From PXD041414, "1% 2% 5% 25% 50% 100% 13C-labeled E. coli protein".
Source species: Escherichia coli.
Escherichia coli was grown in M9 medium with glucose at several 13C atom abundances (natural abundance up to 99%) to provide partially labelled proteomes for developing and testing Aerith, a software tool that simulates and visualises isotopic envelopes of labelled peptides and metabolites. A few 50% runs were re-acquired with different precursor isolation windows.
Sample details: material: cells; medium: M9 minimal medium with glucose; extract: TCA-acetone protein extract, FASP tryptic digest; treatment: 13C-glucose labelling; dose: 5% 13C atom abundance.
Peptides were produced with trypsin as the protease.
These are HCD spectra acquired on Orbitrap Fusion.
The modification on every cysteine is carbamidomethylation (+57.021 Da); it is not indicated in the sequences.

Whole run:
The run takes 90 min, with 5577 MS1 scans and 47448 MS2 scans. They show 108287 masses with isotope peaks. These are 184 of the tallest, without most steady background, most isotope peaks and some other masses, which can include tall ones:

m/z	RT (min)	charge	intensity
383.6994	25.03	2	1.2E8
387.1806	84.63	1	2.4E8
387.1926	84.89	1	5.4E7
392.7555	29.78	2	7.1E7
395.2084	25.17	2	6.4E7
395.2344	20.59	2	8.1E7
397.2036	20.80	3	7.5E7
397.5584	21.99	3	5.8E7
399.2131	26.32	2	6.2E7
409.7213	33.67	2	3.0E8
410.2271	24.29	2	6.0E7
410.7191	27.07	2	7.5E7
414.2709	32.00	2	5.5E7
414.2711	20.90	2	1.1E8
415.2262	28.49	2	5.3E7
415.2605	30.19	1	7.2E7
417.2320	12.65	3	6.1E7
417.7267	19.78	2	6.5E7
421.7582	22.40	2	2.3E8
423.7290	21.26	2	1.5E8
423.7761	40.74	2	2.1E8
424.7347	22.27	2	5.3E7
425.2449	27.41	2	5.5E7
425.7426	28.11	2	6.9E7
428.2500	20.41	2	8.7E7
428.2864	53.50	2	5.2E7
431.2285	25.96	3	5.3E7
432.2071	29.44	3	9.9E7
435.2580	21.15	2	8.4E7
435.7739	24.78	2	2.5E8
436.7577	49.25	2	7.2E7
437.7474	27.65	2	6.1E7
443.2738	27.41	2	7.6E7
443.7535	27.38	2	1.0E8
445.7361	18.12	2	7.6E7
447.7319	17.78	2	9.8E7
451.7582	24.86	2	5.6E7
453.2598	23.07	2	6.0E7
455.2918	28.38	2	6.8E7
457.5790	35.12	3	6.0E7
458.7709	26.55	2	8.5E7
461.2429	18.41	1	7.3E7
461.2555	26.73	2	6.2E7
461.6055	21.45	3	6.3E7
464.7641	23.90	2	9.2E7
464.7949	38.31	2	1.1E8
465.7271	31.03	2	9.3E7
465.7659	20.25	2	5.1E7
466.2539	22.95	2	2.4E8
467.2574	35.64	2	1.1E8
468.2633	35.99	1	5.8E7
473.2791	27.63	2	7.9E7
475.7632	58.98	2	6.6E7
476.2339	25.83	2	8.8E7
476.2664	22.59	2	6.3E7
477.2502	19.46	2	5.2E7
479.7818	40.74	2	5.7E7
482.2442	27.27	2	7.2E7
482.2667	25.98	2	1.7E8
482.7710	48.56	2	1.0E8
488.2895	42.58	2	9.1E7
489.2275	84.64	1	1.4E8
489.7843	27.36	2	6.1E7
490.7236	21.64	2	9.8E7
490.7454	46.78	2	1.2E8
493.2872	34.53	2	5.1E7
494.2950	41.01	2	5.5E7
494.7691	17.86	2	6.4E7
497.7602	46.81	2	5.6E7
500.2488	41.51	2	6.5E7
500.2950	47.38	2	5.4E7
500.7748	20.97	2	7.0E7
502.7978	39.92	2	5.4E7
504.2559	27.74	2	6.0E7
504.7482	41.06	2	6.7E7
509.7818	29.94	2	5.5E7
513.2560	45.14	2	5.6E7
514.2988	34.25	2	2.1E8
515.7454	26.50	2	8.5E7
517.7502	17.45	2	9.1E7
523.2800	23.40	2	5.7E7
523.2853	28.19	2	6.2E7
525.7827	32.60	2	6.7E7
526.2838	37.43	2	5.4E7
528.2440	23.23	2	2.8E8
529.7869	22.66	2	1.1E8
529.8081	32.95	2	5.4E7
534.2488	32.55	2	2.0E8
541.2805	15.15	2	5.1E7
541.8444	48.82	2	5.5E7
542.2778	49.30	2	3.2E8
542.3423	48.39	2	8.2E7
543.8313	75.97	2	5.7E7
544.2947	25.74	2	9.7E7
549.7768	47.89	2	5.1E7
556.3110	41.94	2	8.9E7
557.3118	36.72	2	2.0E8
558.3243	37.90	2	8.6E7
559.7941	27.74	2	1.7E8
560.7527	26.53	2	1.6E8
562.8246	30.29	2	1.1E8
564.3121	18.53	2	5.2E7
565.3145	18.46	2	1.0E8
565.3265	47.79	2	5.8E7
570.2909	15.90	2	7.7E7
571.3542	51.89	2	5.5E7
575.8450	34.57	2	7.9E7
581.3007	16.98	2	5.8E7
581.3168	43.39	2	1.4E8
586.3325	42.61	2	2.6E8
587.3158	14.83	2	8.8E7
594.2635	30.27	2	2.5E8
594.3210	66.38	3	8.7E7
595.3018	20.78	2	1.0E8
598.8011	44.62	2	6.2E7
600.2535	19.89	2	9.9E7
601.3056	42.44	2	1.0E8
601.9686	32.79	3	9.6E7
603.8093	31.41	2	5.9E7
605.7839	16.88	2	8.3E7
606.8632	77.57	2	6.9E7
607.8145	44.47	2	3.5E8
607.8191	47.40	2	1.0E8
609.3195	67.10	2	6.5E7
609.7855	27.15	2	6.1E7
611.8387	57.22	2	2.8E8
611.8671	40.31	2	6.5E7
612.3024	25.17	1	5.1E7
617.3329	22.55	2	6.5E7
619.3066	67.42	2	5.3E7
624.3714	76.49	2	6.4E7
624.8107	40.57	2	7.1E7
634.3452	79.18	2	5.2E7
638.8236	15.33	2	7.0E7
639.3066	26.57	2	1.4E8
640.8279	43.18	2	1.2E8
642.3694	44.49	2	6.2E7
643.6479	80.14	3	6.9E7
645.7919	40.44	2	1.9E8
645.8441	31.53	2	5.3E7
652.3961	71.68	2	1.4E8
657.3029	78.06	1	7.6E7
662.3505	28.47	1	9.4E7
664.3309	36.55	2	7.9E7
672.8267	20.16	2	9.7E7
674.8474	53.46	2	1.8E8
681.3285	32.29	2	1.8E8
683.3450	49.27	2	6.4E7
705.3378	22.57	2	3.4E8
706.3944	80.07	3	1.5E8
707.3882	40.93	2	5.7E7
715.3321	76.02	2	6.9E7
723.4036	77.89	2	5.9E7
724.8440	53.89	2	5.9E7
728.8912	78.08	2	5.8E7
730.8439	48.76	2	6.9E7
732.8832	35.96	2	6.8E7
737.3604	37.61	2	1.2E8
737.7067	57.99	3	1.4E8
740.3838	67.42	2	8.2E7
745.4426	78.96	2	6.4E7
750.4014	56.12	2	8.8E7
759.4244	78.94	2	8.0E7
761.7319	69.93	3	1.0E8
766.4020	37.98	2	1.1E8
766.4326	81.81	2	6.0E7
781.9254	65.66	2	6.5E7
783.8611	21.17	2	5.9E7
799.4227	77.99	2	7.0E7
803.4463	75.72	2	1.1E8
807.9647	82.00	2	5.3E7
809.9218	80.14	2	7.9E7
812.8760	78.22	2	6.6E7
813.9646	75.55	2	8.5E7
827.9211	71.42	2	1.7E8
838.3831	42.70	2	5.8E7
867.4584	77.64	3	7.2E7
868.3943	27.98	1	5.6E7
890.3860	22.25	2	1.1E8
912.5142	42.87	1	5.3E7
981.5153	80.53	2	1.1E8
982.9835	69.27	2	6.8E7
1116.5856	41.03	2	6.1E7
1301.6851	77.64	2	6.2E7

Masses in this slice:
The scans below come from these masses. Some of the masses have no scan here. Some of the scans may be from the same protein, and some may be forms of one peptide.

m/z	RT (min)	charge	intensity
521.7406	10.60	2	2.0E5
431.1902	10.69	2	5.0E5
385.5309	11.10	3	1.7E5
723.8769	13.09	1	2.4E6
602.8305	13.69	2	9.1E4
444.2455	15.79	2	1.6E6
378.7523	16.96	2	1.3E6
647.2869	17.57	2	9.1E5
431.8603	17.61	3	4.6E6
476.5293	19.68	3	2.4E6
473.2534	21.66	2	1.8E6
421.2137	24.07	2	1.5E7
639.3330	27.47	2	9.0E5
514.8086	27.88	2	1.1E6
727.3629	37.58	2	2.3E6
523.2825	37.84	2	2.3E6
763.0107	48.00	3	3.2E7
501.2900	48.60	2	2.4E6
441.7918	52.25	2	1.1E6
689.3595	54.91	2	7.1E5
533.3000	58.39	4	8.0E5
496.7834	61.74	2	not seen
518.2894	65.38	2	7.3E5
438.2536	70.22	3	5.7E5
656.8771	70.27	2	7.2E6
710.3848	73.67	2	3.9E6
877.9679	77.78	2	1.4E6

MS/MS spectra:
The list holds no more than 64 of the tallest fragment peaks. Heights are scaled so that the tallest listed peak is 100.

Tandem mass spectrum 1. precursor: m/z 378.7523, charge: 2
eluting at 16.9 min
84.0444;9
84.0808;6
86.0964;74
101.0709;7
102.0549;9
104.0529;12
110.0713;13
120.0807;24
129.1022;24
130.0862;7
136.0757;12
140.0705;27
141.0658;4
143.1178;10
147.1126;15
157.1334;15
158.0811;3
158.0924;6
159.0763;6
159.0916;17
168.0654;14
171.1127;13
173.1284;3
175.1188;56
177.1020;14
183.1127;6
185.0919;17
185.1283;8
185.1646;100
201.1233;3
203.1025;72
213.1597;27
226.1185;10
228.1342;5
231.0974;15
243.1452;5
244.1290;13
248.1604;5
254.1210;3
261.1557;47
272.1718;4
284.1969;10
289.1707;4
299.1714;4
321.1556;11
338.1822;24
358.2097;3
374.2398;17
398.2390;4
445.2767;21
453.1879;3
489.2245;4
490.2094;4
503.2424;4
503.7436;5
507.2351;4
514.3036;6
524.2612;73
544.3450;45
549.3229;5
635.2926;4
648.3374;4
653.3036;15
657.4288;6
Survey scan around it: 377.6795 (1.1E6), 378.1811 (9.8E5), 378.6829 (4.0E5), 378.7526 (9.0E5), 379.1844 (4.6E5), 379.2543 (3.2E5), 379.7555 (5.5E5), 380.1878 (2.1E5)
Peptide: VIVAINK, confident
Annotation:
mz,ion
84.0808,immonium K-NH3
86.0964,immonium L/I
129.1022,y1-H2O
130.0862,y1-NH3
147.1126,y1
185.1646,a2
213.1597,b2
243.1452,y2-H2O
244.1290,y2-NH3
261.1557,y2
284.1969,int(IVA)
299.1714,int(AIN)
374.2398,y3
398.2390,int(VAIN)
445.2767,y4
544.3450,y5
657.4288,y6

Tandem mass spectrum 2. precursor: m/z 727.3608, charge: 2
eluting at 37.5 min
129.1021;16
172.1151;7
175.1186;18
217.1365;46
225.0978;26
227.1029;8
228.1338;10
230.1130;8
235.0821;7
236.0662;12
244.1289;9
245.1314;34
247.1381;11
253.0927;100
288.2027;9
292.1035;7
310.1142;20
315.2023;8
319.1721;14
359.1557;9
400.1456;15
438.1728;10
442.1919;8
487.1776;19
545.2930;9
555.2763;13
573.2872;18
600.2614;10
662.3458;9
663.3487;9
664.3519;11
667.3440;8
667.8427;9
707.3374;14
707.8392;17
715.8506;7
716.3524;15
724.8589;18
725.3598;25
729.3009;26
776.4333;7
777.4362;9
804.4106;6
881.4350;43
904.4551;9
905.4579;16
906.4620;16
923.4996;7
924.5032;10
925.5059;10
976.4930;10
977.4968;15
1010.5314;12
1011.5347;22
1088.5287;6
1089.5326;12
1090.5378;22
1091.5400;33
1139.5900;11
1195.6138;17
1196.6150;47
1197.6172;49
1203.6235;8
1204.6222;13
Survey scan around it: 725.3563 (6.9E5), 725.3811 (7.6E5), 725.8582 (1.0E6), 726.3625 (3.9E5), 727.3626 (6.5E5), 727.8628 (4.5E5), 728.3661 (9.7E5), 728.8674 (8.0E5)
Peptide: KDDTIPAIISHDE, confident
Annotation:
mz,ion
227.1029,b2-NH3
244.1289,b2
359.1557,b3
400.1456,y3
442.1919,b4-H2O
487.1776,y4
545.2930,a5
555.2763,b5-H2O
573.2872,b5
600.2614,y5
881.4350,y8

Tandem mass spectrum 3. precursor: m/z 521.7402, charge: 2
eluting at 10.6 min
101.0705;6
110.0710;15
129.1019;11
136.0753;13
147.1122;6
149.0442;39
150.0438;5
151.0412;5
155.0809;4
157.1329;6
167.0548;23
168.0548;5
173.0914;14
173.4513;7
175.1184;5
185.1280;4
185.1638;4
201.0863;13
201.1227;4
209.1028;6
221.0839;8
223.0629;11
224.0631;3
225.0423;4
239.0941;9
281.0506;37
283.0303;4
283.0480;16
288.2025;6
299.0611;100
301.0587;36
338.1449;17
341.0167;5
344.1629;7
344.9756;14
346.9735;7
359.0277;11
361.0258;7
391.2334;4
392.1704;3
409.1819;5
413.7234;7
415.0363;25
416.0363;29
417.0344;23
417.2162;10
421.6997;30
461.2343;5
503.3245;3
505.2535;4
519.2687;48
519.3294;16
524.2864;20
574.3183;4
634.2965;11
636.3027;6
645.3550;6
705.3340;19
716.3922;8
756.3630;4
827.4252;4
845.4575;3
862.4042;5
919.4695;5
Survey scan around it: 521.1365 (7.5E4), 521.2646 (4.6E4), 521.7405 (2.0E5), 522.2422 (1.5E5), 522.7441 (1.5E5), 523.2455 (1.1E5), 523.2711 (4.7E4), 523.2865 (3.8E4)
Peptide: AEHAEICGR, confident
Annotation:
mz,ion
110.0710,immonium H
173.0914,a2
175.1184,y1
201.0863,b2
338.1449,b3
344.1629,y6-H2O++
392.1704,y3
409.1819,b4
421.6997,y7++
505.2535,y4
634.2965,y5
705.3340,y6

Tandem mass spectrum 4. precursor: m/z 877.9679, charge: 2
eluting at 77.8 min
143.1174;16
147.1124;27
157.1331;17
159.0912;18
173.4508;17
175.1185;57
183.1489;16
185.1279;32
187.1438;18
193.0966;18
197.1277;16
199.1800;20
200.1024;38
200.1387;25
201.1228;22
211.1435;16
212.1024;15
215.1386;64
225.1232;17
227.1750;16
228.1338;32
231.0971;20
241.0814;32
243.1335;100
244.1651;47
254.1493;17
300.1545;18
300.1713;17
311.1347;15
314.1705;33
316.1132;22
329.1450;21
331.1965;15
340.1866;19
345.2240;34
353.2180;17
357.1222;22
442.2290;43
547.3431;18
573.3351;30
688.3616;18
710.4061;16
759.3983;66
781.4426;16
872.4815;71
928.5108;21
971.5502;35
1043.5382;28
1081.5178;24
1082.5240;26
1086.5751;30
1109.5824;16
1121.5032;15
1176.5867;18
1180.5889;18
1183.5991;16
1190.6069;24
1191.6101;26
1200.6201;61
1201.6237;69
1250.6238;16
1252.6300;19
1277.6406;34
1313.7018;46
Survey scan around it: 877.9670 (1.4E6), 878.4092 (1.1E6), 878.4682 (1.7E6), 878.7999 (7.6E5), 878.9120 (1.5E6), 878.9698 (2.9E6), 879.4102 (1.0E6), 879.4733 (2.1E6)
Peptide: IEAQLNDVIADLDAVR, confident
Annotation:
mz,ion
157.1331,int(IA-CO)
175.1185,y1
185.1279,int(IA)
200.1024,int(AQ)
200.1387,int(LN-CO)
215.1386,a2
225.1232,b2-H2O
228.1338,int(LN)
243.1335,b2
300.1545,int(IAD)
311.1347,int(EAQ-H2O)
314.1705,b3
329.1450,int(EAQ)
345.2240,y3
442.2290,b4
573.3351,y5
688.3616,y6
759.3983,y7
872.4815,y8
971.5502,y9
1086.5751,y10
1183.5991,y11-NH3
1200.6201,y11
1201.6237,y11 M+1
1313.7018,y12

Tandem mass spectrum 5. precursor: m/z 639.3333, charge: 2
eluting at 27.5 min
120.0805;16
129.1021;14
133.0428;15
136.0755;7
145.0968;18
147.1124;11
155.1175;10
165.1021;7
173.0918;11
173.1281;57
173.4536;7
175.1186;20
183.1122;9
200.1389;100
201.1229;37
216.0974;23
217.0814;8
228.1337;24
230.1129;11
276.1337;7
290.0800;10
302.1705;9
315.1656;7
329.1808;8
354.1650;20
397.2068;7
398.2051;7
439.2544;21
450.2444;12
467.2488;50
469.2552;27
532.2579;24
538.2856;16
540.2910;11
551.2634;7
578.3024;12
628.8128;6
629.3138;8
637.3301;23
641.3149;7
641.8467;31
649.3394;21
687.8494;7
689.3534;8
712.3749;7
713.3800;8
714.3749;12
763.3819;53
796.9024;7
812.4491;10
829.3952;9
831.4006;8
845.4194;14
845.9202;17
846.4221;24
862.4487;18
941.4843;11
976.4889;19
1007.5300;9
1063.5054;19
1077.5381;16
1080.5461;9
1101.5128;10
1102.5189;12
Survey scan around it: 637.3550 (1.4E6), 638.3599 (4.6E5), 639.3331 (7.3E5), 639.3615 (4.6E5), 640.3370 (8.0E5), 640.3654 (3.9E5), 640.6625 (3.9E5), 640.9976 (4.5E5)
Peptide: SLTNVNAQFQR, confident
Annotation:
mz,ion
120.0805,immonium F
173.1281,a2
175.1186,y1
183.1122,b2-H2O
201.1229,b2
302.1705,b3
315.1656,int(TNV)
329.1808,int(LTN)
398.2051,b4-H2O
450.2444,y3
578.3024,y4
649.3394,y5
763.3819,y6
845.4194,y7-NH3
862.4487,y7
976.4889,y8
1077.5381,y9

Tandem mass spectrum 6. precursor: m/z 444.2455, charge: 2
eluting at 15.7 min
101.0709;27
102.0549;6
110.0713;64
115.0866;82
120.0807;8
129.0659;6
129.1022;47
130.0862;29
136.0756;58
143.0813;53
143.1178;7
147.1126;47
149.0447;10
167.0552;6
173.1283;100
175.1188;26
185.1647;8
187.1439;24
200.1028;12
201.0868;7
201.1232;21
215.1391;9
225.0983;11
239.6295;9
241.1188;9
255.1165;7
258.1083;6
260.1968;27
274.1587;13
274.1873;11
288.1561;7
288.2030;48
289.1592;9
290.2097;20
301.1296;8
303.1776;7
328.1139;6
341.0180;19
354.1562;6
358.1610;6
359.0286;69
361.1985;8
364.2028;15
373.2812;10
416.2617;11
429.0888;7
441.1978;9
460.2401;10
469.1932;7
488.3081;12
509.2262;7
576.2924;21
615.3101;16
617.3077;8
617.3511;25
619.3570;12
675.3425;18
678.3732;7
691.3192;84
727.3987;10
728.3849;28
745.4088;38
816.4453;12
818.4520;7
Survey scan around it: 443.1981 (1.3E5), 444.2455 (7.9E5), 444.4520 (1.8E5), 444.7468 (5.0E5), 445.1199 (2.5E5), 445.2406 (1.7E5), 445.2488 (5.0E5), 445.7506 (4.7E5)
Peptide: AAQEDILK, confident
Annotation:
mz,ion
101.0709,immonium Q
102.0549,immonium E
115.0866,a2
129.1022,y1-H2O
130.0862,y1-NH3
143.0813,b2
147.1126,y1
260.1968,y2
358.1610,int(EDI)
364.2028,y6-H2O++
373.2812,y3
488.3081,y4
617.3511,y5
727.3987,y6-H2O
728.3849,y6-NH3
745.4088,y6
816.4453,y7

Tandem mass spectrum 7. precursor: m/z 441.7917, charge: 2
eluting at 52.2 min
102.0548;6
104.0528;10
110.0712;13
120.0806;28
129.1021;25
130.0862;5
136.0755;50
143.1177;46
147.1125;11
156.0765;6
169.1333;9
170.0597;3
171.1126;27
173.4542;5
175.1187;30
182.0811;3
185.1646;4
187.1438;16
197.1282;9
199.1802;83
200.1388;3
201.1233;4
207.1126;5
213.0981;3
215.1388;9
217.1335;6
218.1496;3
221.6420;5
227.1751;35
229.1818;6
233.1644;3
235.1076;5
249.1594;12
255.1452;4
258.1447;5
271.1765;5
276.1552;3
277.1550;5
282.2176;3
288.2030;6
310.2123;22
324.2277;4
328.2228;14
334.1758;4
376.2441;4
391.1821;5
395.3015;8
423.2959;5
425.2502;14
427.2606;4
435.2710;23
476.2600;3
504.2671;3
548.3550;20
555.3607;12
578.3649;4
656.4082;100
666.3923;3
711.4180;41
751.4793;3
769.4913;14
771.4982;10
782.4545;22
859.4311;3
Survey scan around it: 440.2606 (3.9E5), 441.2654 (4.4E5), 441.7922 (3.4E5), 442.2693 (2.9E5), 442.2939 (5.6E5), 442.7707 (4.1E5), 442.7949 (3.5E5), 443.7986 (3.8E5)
Peptide: ILTIPGLR, confident
Annotation:
mz,ion
175.1187,y1
187.1438,int(LT-CO)
197.1282,int(LT-H2O)
199.1802,a2
215.1388,int(LT)
221.6420,y4++
227.1751,b2
271.1765,y2-NH3
288.2030,y2
310.2123,b3-H2O
328.2228,b3
376.2441,y7-H2O++
423.2959,b4-H2O
425.2502,y4-NH3
555.3607,y5
656.4082,y6
751.4793,y7-H2O
769.4913,y7
Probably co-isolated: VAYLFLR, 2+, precursor 441.26. Ions: b2 171.1126, b3 334.1758, y3 435.2710, y4 548.3550, y5 711.4180, y6 782.4545

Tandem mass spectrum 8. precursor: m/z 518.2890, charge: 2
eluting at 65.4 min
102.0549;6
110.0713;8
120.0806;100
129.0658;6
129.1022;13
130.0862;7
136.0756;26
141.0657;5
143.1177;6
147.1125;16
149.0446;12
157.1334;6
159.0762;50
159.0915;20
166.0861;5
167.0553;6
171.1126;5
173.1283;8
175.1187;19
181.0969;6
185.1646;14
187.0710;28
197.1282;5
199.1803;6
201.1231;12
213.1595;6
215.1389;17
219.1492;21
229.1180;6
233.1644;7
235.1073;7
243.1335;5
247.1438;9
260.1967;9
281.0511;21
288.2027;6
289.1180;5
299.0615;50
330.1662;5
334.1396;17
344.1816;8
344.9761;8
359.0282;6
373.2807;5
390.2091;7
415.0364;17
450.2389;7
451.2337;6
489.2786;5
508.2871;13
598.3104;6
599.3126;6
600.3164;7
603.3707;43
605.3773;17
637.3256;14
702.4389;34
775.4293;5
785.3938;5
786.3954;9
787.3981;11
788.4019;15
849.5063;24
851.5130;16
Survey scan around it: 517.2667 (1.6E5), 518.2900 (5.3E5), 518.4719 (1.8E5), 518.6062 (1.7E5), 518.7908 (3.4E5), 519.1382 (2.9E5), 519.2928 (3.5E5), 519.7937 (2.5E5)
Peptide: DAFVTELLK, confident
Annotation:
mz,ion
102.0549,immonium E
120.0806,immonium F
129.1022,y1-H2O
130.0862,y1-NH3
147.1125,y1
159.0762,a2
187.0710,b2
260.1967,y2
330.1662,int(VTE)
334.1396,b3
344.1816,int(TEL)
373.2807,y3
603.3707,y5
702.4389,y6
849.5063,y7

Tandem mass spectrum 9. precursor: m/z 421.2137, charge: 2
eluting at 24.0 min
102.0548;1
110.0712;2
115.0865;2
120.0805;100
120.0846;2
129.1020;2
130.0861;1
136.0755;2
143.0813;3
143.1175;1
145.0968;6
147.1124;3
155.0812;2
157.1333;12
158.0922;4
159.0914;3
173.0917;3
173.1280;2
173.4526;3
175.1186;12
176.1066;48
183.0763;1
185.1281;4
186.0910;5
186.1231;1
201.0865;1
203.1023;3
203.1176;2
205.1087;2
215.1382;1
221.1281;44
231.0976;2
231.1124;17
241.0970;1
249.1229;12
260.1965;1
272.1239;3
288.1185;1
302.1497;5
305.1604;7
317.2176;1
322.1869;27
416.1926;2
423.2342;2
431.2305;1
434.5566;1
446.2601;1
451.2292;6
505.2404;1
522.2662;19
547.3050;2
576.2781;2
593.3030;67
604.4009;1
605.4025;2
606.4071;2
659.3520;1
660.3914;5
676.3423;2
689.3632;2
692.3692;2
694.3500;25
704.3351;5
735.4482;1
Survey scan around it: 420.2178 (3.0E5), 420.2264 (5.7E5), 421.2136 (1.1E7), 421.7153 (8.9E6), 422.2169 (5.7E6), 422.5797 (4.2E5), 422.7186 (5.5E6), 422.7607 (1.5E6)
Peptide: FTAAEFR, confident
Annotation:
mz,ion
102.0548,immonium E
115.0865,int(AA-CO)
120.0805,immonium F
143.0813,int(AA)
145.0968,int(TA-CO)
155.0812,int(TA-H2O)
158.0922,y1-NH3
173.0917,int(TA)
175.1186,y1
183.0763,int(AE-H2O)
201.0865,int(AE)
221.1281,a2
231.1124,b2-H2O
249.1229,b2
272.1239,int(AAE)
302.1497,b3-H2O
305.1604,y2-NH3
322.1869,y2
451.2292,y3
505.2404,y4-NH3
522.2662,y4
576.2781,y5-NH3
593.3030,y5
676.3423,y6-H2O
694.3500,y6

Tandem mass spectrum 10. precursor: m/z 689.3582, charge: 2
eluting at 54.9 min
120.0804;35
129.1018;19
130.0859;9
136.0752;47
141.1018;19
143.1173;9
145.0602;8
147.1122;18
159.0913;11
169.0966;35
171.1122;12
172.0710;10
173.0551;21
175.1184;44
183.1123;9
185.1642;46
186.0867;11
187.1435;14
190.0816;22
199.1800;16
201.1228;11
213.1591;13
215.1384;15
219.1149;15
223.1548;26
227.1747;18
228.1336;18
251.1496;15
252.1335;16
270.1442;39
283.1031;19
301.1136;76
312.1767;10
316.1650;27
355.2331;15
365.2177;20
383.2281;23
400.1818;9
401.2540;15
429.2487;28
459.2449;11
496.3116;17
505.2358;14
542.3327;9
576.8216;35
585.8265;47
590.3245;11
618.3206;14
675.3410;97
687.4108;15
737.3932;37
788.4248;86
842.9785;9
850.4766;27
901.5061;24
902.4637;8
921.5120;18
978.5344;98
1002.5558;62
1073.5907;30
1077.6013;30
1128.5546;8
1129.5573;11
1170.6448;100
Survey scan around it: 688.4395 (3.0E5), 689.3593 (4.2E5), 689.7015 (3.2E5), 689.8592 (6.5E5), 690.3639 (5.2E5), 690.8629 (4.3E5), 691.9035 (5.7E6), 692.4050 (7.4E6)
Peptide: DGQVGAIFNTVTR, confident
Annotation:
mz,ion
120.0804,immonium F
145.0602,a2
173.0551,b2
175.1184,y1
228.1336,int(VGA)
283.1031,b3-H2O
301.1136,b3
400.1818,b4
590.3245,y5
737.3932,y6
850.4766,y7
921.5120,y8
978.5344,y9
1077.6013,y10

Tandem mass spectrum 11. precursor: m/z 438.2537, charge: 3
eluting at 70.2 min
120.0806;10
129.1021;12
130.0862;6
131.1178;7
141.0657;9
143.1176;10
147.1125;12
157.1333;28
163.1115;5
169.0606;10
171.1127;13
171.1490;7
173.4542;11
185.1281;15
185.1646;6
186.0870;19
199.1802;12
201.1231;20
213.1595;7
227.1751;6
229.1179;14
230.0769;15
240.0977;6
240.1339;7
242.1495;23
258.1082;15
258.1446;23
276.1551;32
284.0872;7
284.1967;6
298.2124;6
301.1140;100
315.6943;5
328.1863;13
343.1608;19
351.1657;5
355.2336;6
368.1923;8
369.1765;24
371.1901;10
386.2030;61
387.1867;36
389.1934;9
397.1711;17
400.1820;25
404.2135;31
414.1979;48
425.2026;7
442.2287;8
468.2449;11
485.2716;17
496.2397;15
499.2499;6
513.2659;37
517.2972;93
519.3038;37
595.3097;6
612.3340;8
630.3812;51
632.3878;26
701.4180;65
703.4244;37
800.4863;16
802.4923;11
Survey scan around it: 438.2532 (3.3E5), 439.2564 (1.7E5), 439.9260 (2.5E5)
Peptide: ANDIVVALLQEK, confident
Annotation:
mz,ion
129.1021,y1-H2O
130.0862,y1-NH3
143.1176,int(VA-CO)
147.1125,y1
157.1333,int(AL-CO)
169.0606,b2-NH3
171.1127,int(VA)
185.1281,int(AL)
185.1646,int(IV-CO)
186.0870,b2
199.1802,int(LL-CO)
201.1231,int(DI-CO)
213.1595,int(IV)
227.1751,int(LL)
229.1179,int(DI)
230.0769,int(ND)
240.0977,int(QE-H2O)
242.1495,int(LQ)
258.1082,int(QE)
258.1446,y2-H2O
276.1551,y2
284.0872,b3-NH3
284.1967,int(VAL)
298.2124,int(ALL)
301.1140,b3
315.6943,y5++
328.1863,int(DIV)
343.1608,int(NDI)
355.2336,int(LLQ)
371.1901,int(LQE)
386.2030,y3-H2O
387.1867,y3-NH3
397.1711,b4-NH3
404.2135,y3
414.1979,b4
442.2287,int(NDIV)
485.2716,a5
496.2397,b5-NH3
513.2659,b5
517.2972,y4
595.3097,b6-NH3
612.3340,b6
630.3812,y5
701.4180,y6
800.4863,y7

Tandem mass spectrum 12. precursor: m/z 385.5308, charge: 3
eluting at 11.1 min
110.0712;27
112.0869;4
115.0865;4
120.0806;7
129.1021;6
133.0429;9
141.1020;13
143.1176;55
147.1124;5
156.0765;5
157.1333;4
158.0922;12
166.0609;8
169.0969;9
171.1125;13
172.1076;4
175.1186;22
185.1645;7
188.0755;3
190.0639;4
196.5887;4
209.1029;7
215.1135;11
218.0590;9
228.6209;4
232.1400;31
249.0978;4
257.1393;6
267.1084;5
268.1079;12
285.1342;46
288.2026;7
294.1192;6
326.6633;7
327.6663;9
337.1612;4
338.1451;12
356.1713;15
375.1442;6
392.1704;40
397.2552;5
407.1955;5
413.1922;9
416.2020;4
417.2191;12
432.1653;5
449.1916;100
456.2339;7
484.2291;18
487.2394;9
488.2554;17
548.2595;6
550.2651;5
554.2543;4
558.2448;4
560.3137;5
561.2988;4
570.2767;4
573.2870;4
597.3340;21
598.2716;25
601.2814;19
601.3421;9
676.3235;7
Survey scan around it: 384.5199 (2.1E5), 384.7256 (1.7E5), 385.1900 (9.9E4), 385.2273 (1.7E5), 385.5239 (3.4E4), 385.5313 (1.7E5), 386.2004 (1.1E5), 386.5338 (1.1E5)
Peptide: LVEHDSGEIR, possible; LVEHDSGELR, possible
I/L variants: identical fragment masses.
Annotation for the first candidate:
mz,ion
110.0712,immonium H
112.0869,immonium R-NH3
158.0922,y1-NH3
175.1186,y1
185.1645,a2
288.2026,y2
407.1955,y7++
561.2988,y5
676.3235,y6

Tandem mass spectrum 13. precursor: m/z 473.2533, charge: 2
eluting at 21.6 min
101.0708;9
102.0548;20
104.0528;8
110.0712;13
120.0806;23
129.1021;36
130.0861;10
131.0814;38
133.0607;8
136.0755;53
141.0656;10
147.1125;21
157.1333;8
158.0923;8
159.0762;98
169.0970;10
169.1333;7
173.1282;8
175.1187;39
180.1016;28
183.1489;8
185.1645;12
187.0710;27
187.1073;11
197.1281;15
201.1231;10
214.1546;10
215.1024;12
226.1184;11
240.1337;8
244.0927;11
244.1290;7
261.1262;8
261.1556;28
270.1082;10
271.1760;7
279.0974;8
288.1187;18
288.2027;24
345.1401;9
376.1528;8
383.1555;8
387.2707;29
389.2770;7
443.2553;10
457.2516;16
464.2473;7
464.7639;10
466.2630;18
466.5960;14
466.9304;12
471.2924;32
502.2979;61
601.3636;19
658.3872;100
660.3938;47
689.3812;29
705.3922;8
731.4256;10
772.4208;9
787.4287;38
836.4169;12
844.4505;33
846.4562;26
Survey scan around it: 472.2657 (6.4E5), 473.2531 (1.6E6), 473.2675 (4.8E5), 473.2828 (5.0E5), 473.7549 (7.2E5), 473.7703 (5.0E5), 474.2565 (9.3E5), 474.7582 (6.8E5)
Peptide: TGEGVDVLR, confident
Annotation:
mz,ion
102.0548,immonium E
131.0814,a2
141.0656,b2-H2O
158.0923,y1-NH3
159.0762,b2
175.1187,y1
187.0710,int(GE)
187.1073,int(VD-CO)
215.1024,int(VD)
244.0927,int(GEG)
270.1082,b3-H2O
271.1760,y2-NH3
288.1187,b3
288.2027,y2
345.1401,b4
387.2707,y3
464.2473,precursor-H2O++
502.2979,y4
601.3636,y5
658.3872,y6
787.4287,y7
844.4505,y8

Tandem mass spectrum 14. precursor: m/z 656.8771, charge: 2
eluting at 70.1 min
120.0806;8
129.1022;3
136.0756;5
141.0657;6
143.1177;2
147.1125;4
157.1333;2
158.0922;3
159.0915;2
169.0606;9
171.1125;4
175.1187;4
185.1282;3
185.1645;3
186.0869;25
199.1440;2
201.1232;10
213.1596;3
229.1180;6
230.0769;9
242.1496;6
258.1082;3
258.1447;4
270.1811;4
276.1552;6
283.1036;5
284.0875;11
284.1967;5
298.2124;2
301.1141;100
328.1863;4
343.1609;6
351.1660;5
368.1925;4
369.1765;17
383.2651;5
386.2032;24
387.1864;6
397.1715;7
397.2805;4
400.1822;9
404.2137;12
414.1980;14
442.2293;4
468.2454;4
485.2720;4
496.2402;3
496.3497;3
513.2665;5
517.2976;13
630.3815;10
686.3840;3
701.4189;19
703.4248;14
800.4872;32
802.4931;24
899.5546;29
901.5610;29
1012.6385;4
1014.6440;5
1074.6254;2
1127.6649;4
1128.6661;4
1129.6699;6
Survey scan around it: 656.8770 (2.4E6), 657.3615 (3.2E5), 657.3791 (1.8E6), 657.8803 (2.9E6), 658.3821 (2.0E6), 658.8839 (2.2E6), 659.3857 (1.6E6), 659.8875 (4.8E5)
The same neutral mass as scan 11, at another charge and at about the same time. Shared peaks include scan 11's b5, y1, y2, y3, y4, y5, y6 and y7.
Peptide: ANDIVVALLQEK, confident
Annotation:
mz,ion
129.1022,y1-H2O
143.1177,int(VA-CO)
147.1125,y1
157.1333,int(AL-CO)
158.0922,a2
169.0606,b2-NH3
171.1125,int(VA)
185.1282,int(AL)
185.1645,int(IV-CO)
186.0869,b2
199.1440,int(VV)
201.1232,int(DI-CO)
213.1596,int(IV)
229.1180,int(DI)
230.0769,int(ND)
242.1496,int(LQ)
258.1082,int(QE)
258.1447,y2-H2O
270.1811,int(VVA)
276.1552,y2
283.1036,b3-H2O
284.0875,b3-NH3
284.1967,int(VAL)
298.2124,int(ALL)
301.1141,b3
328.1863,int(DIV)
343.1609,int(NDI)
383.2651,int(IVVA)
386.2032,y3-H2O
387.1864,y3-NH3
397.1715,b4-NH3
397.2805,int(VALL)
404.2137,y3
414.1980,b4
442.2293,int(NDIV)
485.2720,a5
496.2402,b5-NH3
513.2665,b5
517.2976,y4
630.3815,y5
701.4189,y6
800.4872,y7
899.5546,y8
1012.6385,y9
1127.6649,y10
1128.6661,y10 M+1

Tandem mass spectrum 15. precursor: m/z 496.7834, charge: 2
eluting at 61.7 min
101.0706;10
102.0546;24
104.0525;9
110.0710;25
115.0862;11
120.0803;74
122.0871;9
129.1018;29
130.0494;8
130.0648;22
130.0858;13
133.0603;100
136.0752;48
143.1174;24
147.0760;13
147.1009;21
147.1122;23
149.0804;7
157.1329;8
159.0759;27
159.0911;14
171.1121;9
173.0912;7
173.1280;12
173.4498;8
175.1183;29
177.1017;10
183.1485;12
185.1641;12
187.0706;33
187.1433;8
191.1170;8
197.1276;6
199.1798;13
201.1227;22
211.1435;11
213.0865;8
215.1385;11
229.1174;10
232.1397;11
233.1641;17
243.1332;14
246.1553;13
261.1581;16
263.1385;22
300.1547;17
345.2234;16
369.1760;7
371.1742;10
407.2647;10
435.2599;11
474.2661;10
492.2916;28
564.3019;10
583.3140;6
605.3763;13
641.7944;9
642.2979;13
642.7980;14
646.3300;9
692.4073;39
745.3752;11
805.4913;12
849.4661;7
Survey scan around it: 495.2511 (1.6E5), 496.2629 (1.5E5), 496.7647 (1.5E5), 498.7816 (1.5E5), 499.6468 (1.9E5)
Peptide: DALSLFVAR isolated at M+1, confident
Annotation:
mz,ion
120.0803,immonium F
159.0759,a2
175.1183,y1
187.0706,b2
246.1553,y2
300.1547,b3
345.2234,y3
369.1760,b4-H2O
492.2916,y4
605.3763,y5
692.4073,y6
805.4913,y7

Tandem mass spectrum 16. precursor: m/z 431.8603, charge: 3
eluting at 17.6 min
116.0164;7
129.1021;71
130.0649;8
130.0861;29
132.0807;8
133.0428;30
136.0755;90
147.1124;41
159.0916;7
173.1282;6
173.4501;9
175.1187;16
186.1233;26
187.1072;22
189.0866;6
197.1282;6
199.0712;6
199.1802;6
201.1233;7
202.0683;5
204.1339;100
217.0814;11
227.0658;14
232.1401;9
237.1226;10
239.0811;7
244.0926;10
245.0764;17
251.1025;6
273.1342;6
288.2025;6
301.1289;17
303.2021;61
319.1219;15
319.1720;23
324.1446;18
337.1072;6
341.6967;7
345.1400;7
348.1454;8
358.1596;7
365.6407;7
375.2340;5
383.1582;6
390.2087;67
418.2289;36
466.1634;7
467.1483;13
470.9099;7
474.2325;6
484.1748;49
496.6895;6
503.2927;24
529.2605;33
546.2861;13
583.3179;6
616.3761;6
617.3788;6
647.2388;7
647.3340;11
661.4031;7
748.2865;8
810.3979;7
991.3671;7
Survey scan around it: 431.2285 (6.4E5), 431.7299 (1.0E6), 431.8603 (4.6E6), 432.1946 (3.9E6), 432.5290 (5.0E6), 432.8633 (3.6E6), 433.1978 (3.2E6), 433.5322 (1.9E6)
Peptide: CWHYTQDVGK, confident
Annotation:
mz,ion
129.1021,y1-H2O
130.0861,y1-NH3
133.0428,a1
136.0755,immonium Y
147.1124,y1
159.0916,immonium W
186.1233,y2-H2O
187.1072,y2-NH3
204.1339,y2
244.0926,int(QD)
273.1342,int(HY-CO)
301.1289,int(HY)
303.2021,y3
319.1219,a2
324.1446,int(WH)
345.1400,int(TQD)
365.6407,b5-H2O++
418.2289,y4
466.1634,b3-H2O
474.2325,y8++
484.1748,b3
529.2605,y5-NH3
546.2861,y5
647.2388,b4
647.3340,y6
748.2865,b5
810.3979,y7
991.3671,b7

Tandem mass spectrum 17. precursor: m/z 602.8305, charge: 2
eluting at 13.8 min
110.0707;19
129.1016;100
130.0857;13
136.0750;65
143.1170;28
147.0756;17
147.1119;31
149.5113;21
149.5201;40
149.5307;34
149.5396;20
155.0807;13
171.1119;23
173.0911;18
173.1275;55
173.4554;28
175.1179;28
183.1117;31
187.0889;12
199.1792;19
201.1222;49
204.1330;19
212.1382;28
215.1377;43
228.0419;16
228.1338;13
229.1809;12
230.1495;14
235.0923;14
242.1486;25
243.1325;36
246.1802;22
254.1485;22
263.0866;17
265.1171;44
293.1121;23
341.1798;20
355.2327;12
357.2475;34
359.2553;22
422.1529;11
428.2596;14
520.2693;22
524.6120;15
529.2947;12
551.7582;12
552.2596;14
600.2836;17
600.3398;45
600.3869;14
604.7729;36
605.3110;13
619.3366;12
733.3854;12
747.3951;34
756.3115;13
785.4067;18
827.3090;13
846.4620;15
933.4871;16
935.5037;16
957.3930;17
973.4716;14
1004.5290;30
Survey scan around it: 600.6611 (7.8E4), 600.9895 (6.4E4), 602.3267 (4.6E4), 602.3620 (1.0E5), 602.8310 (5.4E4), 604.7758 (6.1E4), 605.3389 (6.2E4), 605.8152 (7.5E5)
Peptide: VTASVQVTNTGK, confident
Annotation:
mz,ion
129.1016,y1-H2O
130.0857,y1-NH3
147.1119,y1
173.1275,a2
183.1117,b2-H2O
201.1222,b2
204.1330,y2
254.1485,b3-H2O
341.1798,b4-H2O
520.2693,y5
619.3366,y6
747.3951,y7
846.4620,y8
933.4871,y9
1004.5290,y10

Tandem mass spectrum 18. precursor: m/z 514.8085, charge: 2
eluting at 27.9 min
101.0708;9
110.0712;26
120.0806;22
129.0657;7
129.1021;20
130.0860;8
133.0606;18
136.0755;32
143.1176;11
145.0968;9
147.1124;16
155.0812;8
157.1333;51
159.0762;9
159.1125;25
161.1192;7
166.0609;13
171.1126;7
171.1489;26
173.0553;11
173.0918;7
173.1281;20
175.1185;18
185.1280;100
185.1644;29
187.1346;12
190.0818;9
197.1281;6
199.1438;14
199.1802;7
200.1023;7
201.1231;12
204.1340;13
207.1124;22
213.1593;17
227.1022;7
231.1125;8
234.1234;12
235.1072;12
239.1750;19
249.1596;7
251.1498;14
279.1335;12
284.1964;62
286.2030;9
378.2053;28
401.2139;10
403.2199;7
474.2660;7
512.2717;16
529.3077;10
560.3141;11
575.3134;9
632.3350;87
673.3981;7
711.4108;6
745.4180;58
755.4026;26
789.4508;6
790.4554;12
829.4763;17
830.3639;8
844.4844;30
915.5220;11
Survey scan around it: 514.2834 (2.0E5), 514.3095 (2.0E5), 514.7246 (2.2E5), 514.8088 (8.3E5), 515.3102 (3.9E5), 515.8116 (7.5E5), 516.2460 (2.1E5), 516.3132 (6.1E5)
Peptide: LAVLGTNGVGK, confident
Annotation:
mz,ion
129.1021,y1-H2O
130.0860,y1-NH3
147.1124,y1
157.1333,a2
185.1280,b2
204.1340,y2
284.1964,b3
474.2660,y5
575.3134,y6
632.3350,y7
745.4180,y8
844.4844,y9
915.5220,y10

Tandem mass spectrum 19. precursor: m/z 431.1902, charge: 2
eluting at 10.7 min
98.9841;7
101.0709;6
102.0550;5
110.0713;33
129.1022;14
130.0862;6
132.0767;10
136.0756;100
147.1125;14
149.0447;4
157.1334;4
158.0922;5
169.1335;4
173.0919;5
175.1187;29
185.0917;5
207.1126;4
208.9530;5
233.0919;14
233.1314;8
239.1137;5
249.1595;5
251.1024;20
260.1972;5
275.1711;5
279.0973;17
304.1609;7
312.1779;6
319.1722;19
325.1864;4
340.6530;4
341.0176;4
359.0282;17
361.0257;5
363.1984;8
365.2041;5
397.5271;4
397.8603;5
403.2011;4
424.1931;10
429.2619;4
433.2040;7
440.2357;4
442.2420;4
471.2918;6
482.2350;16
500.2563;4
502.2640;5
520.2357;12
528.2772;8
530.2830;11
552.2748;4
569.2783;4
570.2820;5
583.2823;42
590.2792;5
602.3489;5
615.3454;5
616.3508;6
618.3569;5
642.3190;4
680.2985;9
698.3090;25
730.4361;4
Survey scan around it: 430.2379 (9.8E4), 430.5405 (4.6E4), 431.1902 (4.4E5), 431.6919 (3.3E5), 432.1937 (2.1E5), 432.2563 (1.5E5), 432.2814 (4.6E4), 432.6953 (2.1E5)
Peptide: YDTYSGR, confident
Annotation:
mz,ion
136.0756,immonium Y
158.0922,y1-NH3
175.1187,y1
251.1024,a2
279.0973,b2
319.1722,y3
340.6530,y6-H2O++
482.2350,y4
583.2823,y5
680.2985,y6-H2O
698.3090,y6

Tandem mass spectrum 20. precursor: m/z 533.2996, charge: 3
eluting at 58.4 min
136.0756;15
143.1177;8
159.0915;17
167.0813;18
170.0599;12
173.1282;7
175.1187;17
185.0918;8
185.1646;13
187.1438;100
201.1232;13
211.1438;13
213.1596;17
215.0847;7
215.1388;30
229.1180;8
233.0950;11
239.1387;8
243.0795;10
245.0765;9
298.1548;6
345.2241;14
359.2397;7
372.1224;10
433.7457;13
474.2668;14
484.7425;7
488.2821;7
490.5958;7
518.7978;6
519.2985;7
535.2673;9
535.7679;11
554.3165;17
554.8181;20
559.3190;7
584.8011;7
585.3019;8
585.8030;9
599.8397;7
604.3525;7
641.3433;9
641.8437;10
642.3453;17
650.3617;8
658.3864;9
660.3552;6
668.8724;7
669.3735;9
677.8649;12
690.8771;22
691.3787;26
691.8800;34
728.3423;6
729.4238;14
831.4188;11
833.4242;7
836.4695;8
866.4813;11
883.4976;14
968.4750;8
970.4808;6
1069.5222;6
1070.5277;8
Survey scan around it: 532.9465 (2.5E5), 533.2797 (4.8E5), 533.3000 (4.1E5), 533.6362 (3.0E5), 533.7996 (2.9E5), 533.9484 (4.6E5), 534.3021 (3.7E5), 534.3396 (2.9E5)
Peptide: TIVLVTHDIDEALR isolated at M+3, confident
Annotation:
mz,ion
175.1187,y1
187.1438,a2
215.1388,b2
359.2397,y3
484.7425,y8++
488.2821,y4
535.2673,y9++
535.7679,y9++ M+1
584.8011,y10++
585.3019,y5-H2O
641.3433,y11++
641.8437,y11++ M+1
642.3453,y11++ M+2
690.8771,y12++
691.3787,y12++ M+1
691.8800,y12++ M+2
831.4188,y7
968.4750,y8
1069.5222,y9
1070.5277,y9 M+1

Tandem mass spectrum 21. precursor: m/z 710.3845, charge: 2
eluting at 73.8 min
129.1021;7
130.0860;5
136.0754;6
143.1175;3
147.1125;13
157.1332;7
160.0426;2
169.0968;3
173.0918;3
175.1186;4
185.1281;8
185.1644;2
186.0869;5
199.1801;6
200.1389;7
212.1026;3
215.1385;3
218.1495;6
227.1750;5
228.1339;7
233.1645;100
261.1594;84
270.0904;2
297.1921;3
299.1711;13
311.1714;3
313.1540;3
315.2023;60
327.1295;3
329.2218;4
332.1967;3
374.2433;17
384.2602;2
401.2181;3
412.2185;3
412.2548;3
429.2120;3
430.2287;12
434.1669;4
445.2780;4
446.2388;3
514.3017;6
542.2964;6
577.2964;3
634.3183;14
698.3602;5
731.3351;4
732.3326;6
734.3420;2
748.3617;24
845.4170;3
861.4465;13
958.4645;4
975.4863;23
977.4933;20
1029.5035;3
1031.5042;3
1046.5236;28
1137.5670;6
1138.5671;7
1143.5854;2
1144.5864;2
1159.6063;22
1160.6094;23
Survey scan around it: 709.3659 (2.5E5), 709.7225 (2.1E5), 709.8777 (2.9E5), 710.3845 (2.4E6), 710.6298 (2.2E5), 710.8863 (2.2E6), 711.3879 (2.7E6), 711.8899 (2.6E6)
Peptide: FLLANLNGFDPAK, confident
Annotation:
mz,ion
129.1021,y1-H2O
130.0860,y1-NH3
147.1125,y1
157.1332,int(LA-CO)
169.0968,int(PA)
185.1281,int(LA)
186.0869,int(AN)
199.1801,int(LL-CO)
200.1389,y2-H2O
218.1495,y2
227.1750,int(LL)
228.1339,int(NL)
233.1645,a2
261.1594,b2
297.1921,y3-H2O
299.1711,int(LAN)
315.2023,y3
374.2433,b3
412.2185,y4-H2O
412.2548,int(LLAN)
430.2287,y4
434.1669,int(NGFD)
445.2780,b4
542.2964,b5-NH3
577.2964,y5
634.3183,y6
731.3351,y7-NH3
748.3617,y7
861.4465,y8
958.4645,y9-NH3
975.4863,y9
1029.5035,y10-NH3
1046.5236,y10
1159.6063,y11
1160.6094,y11 M+1

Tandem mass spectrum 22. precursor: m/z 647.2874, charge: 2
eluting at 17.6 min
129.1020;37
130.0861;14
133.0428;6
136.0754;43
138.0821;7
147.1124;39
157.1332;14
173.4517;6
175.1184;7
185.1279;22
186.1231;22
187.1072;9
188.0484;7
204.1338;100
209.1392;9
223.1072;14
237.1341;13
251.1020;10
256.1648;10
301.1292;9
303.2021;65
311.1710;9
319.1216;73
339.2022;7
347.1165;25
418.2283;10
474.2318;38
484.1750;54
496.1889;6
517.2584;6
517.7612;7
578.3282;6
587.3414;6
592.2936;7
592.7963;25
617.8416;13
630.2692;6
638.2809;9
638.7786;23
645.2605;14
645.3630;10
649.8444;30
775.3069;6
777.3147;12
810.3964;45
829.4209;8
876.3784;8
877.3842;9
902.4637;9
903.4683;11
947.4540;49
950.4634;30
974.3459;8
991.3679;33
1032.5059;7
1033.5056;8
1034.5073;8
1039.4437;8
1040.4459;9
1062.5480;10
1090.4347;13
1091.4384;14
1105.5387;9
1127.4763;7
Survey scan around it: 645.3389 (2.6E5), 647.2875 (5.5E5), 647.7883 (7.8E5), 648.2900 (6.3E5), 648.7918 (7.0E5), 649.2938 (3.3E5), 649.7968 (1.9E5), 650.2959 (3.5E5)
Same neutral mass as scan 16, at another charge and at about the same time. Shared peaks include scan 16's b3, b7, y1, y2, y3, y4, y7 and y8++.
Peptide: CWHYTQDVGK, confident
Annotation:
mz,ion
129.1020,y1-H2O
130.0861,y1-NH3
133.0428,a1
136.0754,immonium Y
147.1124,y1
186.1231,y2-H2O
187.1072,y2-NH3
204.1338,y2
301.1292,int(HY)
303.2021,y3
319.1216,a2
347.1165,b2
418.2283,y4
474.2318,y8++
484.1750,b3
496.1889,b7++
638.2809,precursor-H2O++
638.7786,precursor-NH3++
810.3964,y7
947.4540,y8
974.3459,b7-NH3
991.3679,b7
1090.4347,b8
1091.4384,b8 M+1

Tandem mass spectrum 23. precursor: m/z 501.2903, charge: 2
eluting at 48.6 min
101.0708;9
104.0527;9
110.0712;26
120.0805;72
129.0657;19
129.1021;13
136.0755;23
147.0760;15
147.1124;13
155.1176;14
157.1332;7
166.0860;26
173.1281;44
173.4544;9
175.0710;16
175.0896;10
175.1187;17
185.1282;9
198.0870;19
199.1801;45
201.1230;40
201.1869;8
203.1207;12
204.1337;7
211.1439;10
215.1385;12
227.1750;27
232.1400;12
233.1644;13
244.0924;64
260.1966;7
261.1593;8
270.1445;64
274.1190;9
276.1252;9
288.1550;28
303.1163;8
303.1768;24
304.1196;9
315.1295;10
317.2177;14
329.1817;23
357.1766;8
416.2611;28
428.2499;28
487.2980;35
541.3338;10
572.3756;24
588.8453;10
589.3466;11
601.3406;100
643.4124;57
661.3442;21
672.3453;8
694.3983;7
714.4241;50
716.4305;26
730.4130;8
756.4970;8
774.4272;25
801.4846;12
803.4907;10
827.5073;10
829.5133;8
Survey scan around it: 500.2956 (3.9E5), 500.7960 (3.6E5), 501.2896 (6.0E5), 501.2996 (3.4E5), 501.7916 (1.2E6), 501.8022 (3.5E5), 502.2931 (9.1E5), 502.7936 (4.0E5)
Peptide: SSLLNALAGR, confident
Annotation:
mz,ion
147.0760,a2
175.0710,b2
175.1187,y1
232.1400,y2
270.1445,b3-H2O
288.1550,b3
303.1768,y3
416.2611,y4
428.2499,int(SLLN)
487.2980,y5
601.3406,y6
714.4241,y7
827.5073,y8
Probably co-isolated: AGDIAAAIGLK, 2+, precursor 500.29. Ions: b2 129.0657, y1 147.1124, b3 244.0924, y2 260.1966, y3 317.2177, b4 357.1766, y6 572.3756, y7 643.4124, y8 756.4970

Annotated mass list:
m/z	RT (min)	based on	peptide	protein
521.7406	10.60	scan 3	AEHAEICGR	ileS
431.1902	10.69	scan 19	YDTYSGR	udp
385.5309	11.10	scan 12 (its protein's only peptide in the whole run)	LVEHDSGEIR (I or L uncertain)	yehX (rests on one peptide)
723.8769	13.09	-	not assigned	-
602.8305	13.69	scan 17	VTASVQVTNTGK	bglX
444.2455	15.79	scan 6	AAQEDILK	ileS
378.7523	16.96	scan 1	VIVAINK	-
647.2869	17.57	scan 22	CWHYTQDVGK	ileS
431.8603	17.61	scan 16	CWHYTQDVGK	ileS
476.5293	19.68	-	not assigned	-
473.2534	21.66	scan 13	TGEGVDVLR	mnmE
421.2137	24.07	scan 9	FTAAEFR	ileS
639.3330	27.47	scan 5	SLTNVNAQFQR	msbA
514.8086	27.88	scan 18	LAVLGTNGVGK	ybiT
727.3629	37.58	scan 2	KDDTIPAIISHDE	map
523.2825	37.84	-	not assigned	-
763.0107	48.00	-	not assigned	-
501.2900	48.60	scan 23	SSLLNALAGR	mnmE
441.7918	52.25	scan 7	ILTIPGLR	mnmE
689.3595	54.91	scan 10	DGQVGAIFNTVTR	bglX
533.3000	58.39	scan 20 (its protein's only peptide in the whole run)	TIVLVTHDIDEALR isolated at M+3	yehX (rests on one peptide)
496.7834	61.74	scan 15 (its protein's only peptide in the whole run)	DALSLFVAR isolated at M+1	yehX (rests on one peptide)
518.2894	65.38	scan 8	DAFVTELLK	bglX
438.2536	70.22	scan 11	ANDIVVALLQEK	ileS
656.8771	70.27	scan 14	ANDIVVALLQEK	ileS
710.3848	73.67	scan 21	FLLANLNGFDPAK	ileS
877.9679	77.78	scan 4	IEAQLNDVIADLDAVR	mnmE

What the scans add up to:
- Scans 3, 6, 9, 11, 14, 16, 21 and 22: 6 peptides of Isoleucine--tRNA ligase (ileS, Q8XA49). These scans cover residues 117-123, 379-390, 661-673, 694-701, 904-913 and 915-923 of its 938 residues.
- Scans 4, 7, 13 and 23: 4 peptides of tRNA modification GTPase MnmE (mnmE, Q8XB41). These scans cover residues 97-104, 189-204, 230-239 and 361-369 of its 454 residues.
- Scans 8, 10 and 17: 3 peptides of Periplasmic beta-glucosidase (bglX, P33363). These scans cover residues 35-43, 74-86 and 669-680 of its 765 residues.
- Scans 12, 15 and 20: 3 peptides of Glycine betaine uptake system ATP-binding protein YehX (yehX, P33360). These scans cover residues 50-59, 187-200 and 273-281 of its 308 residues.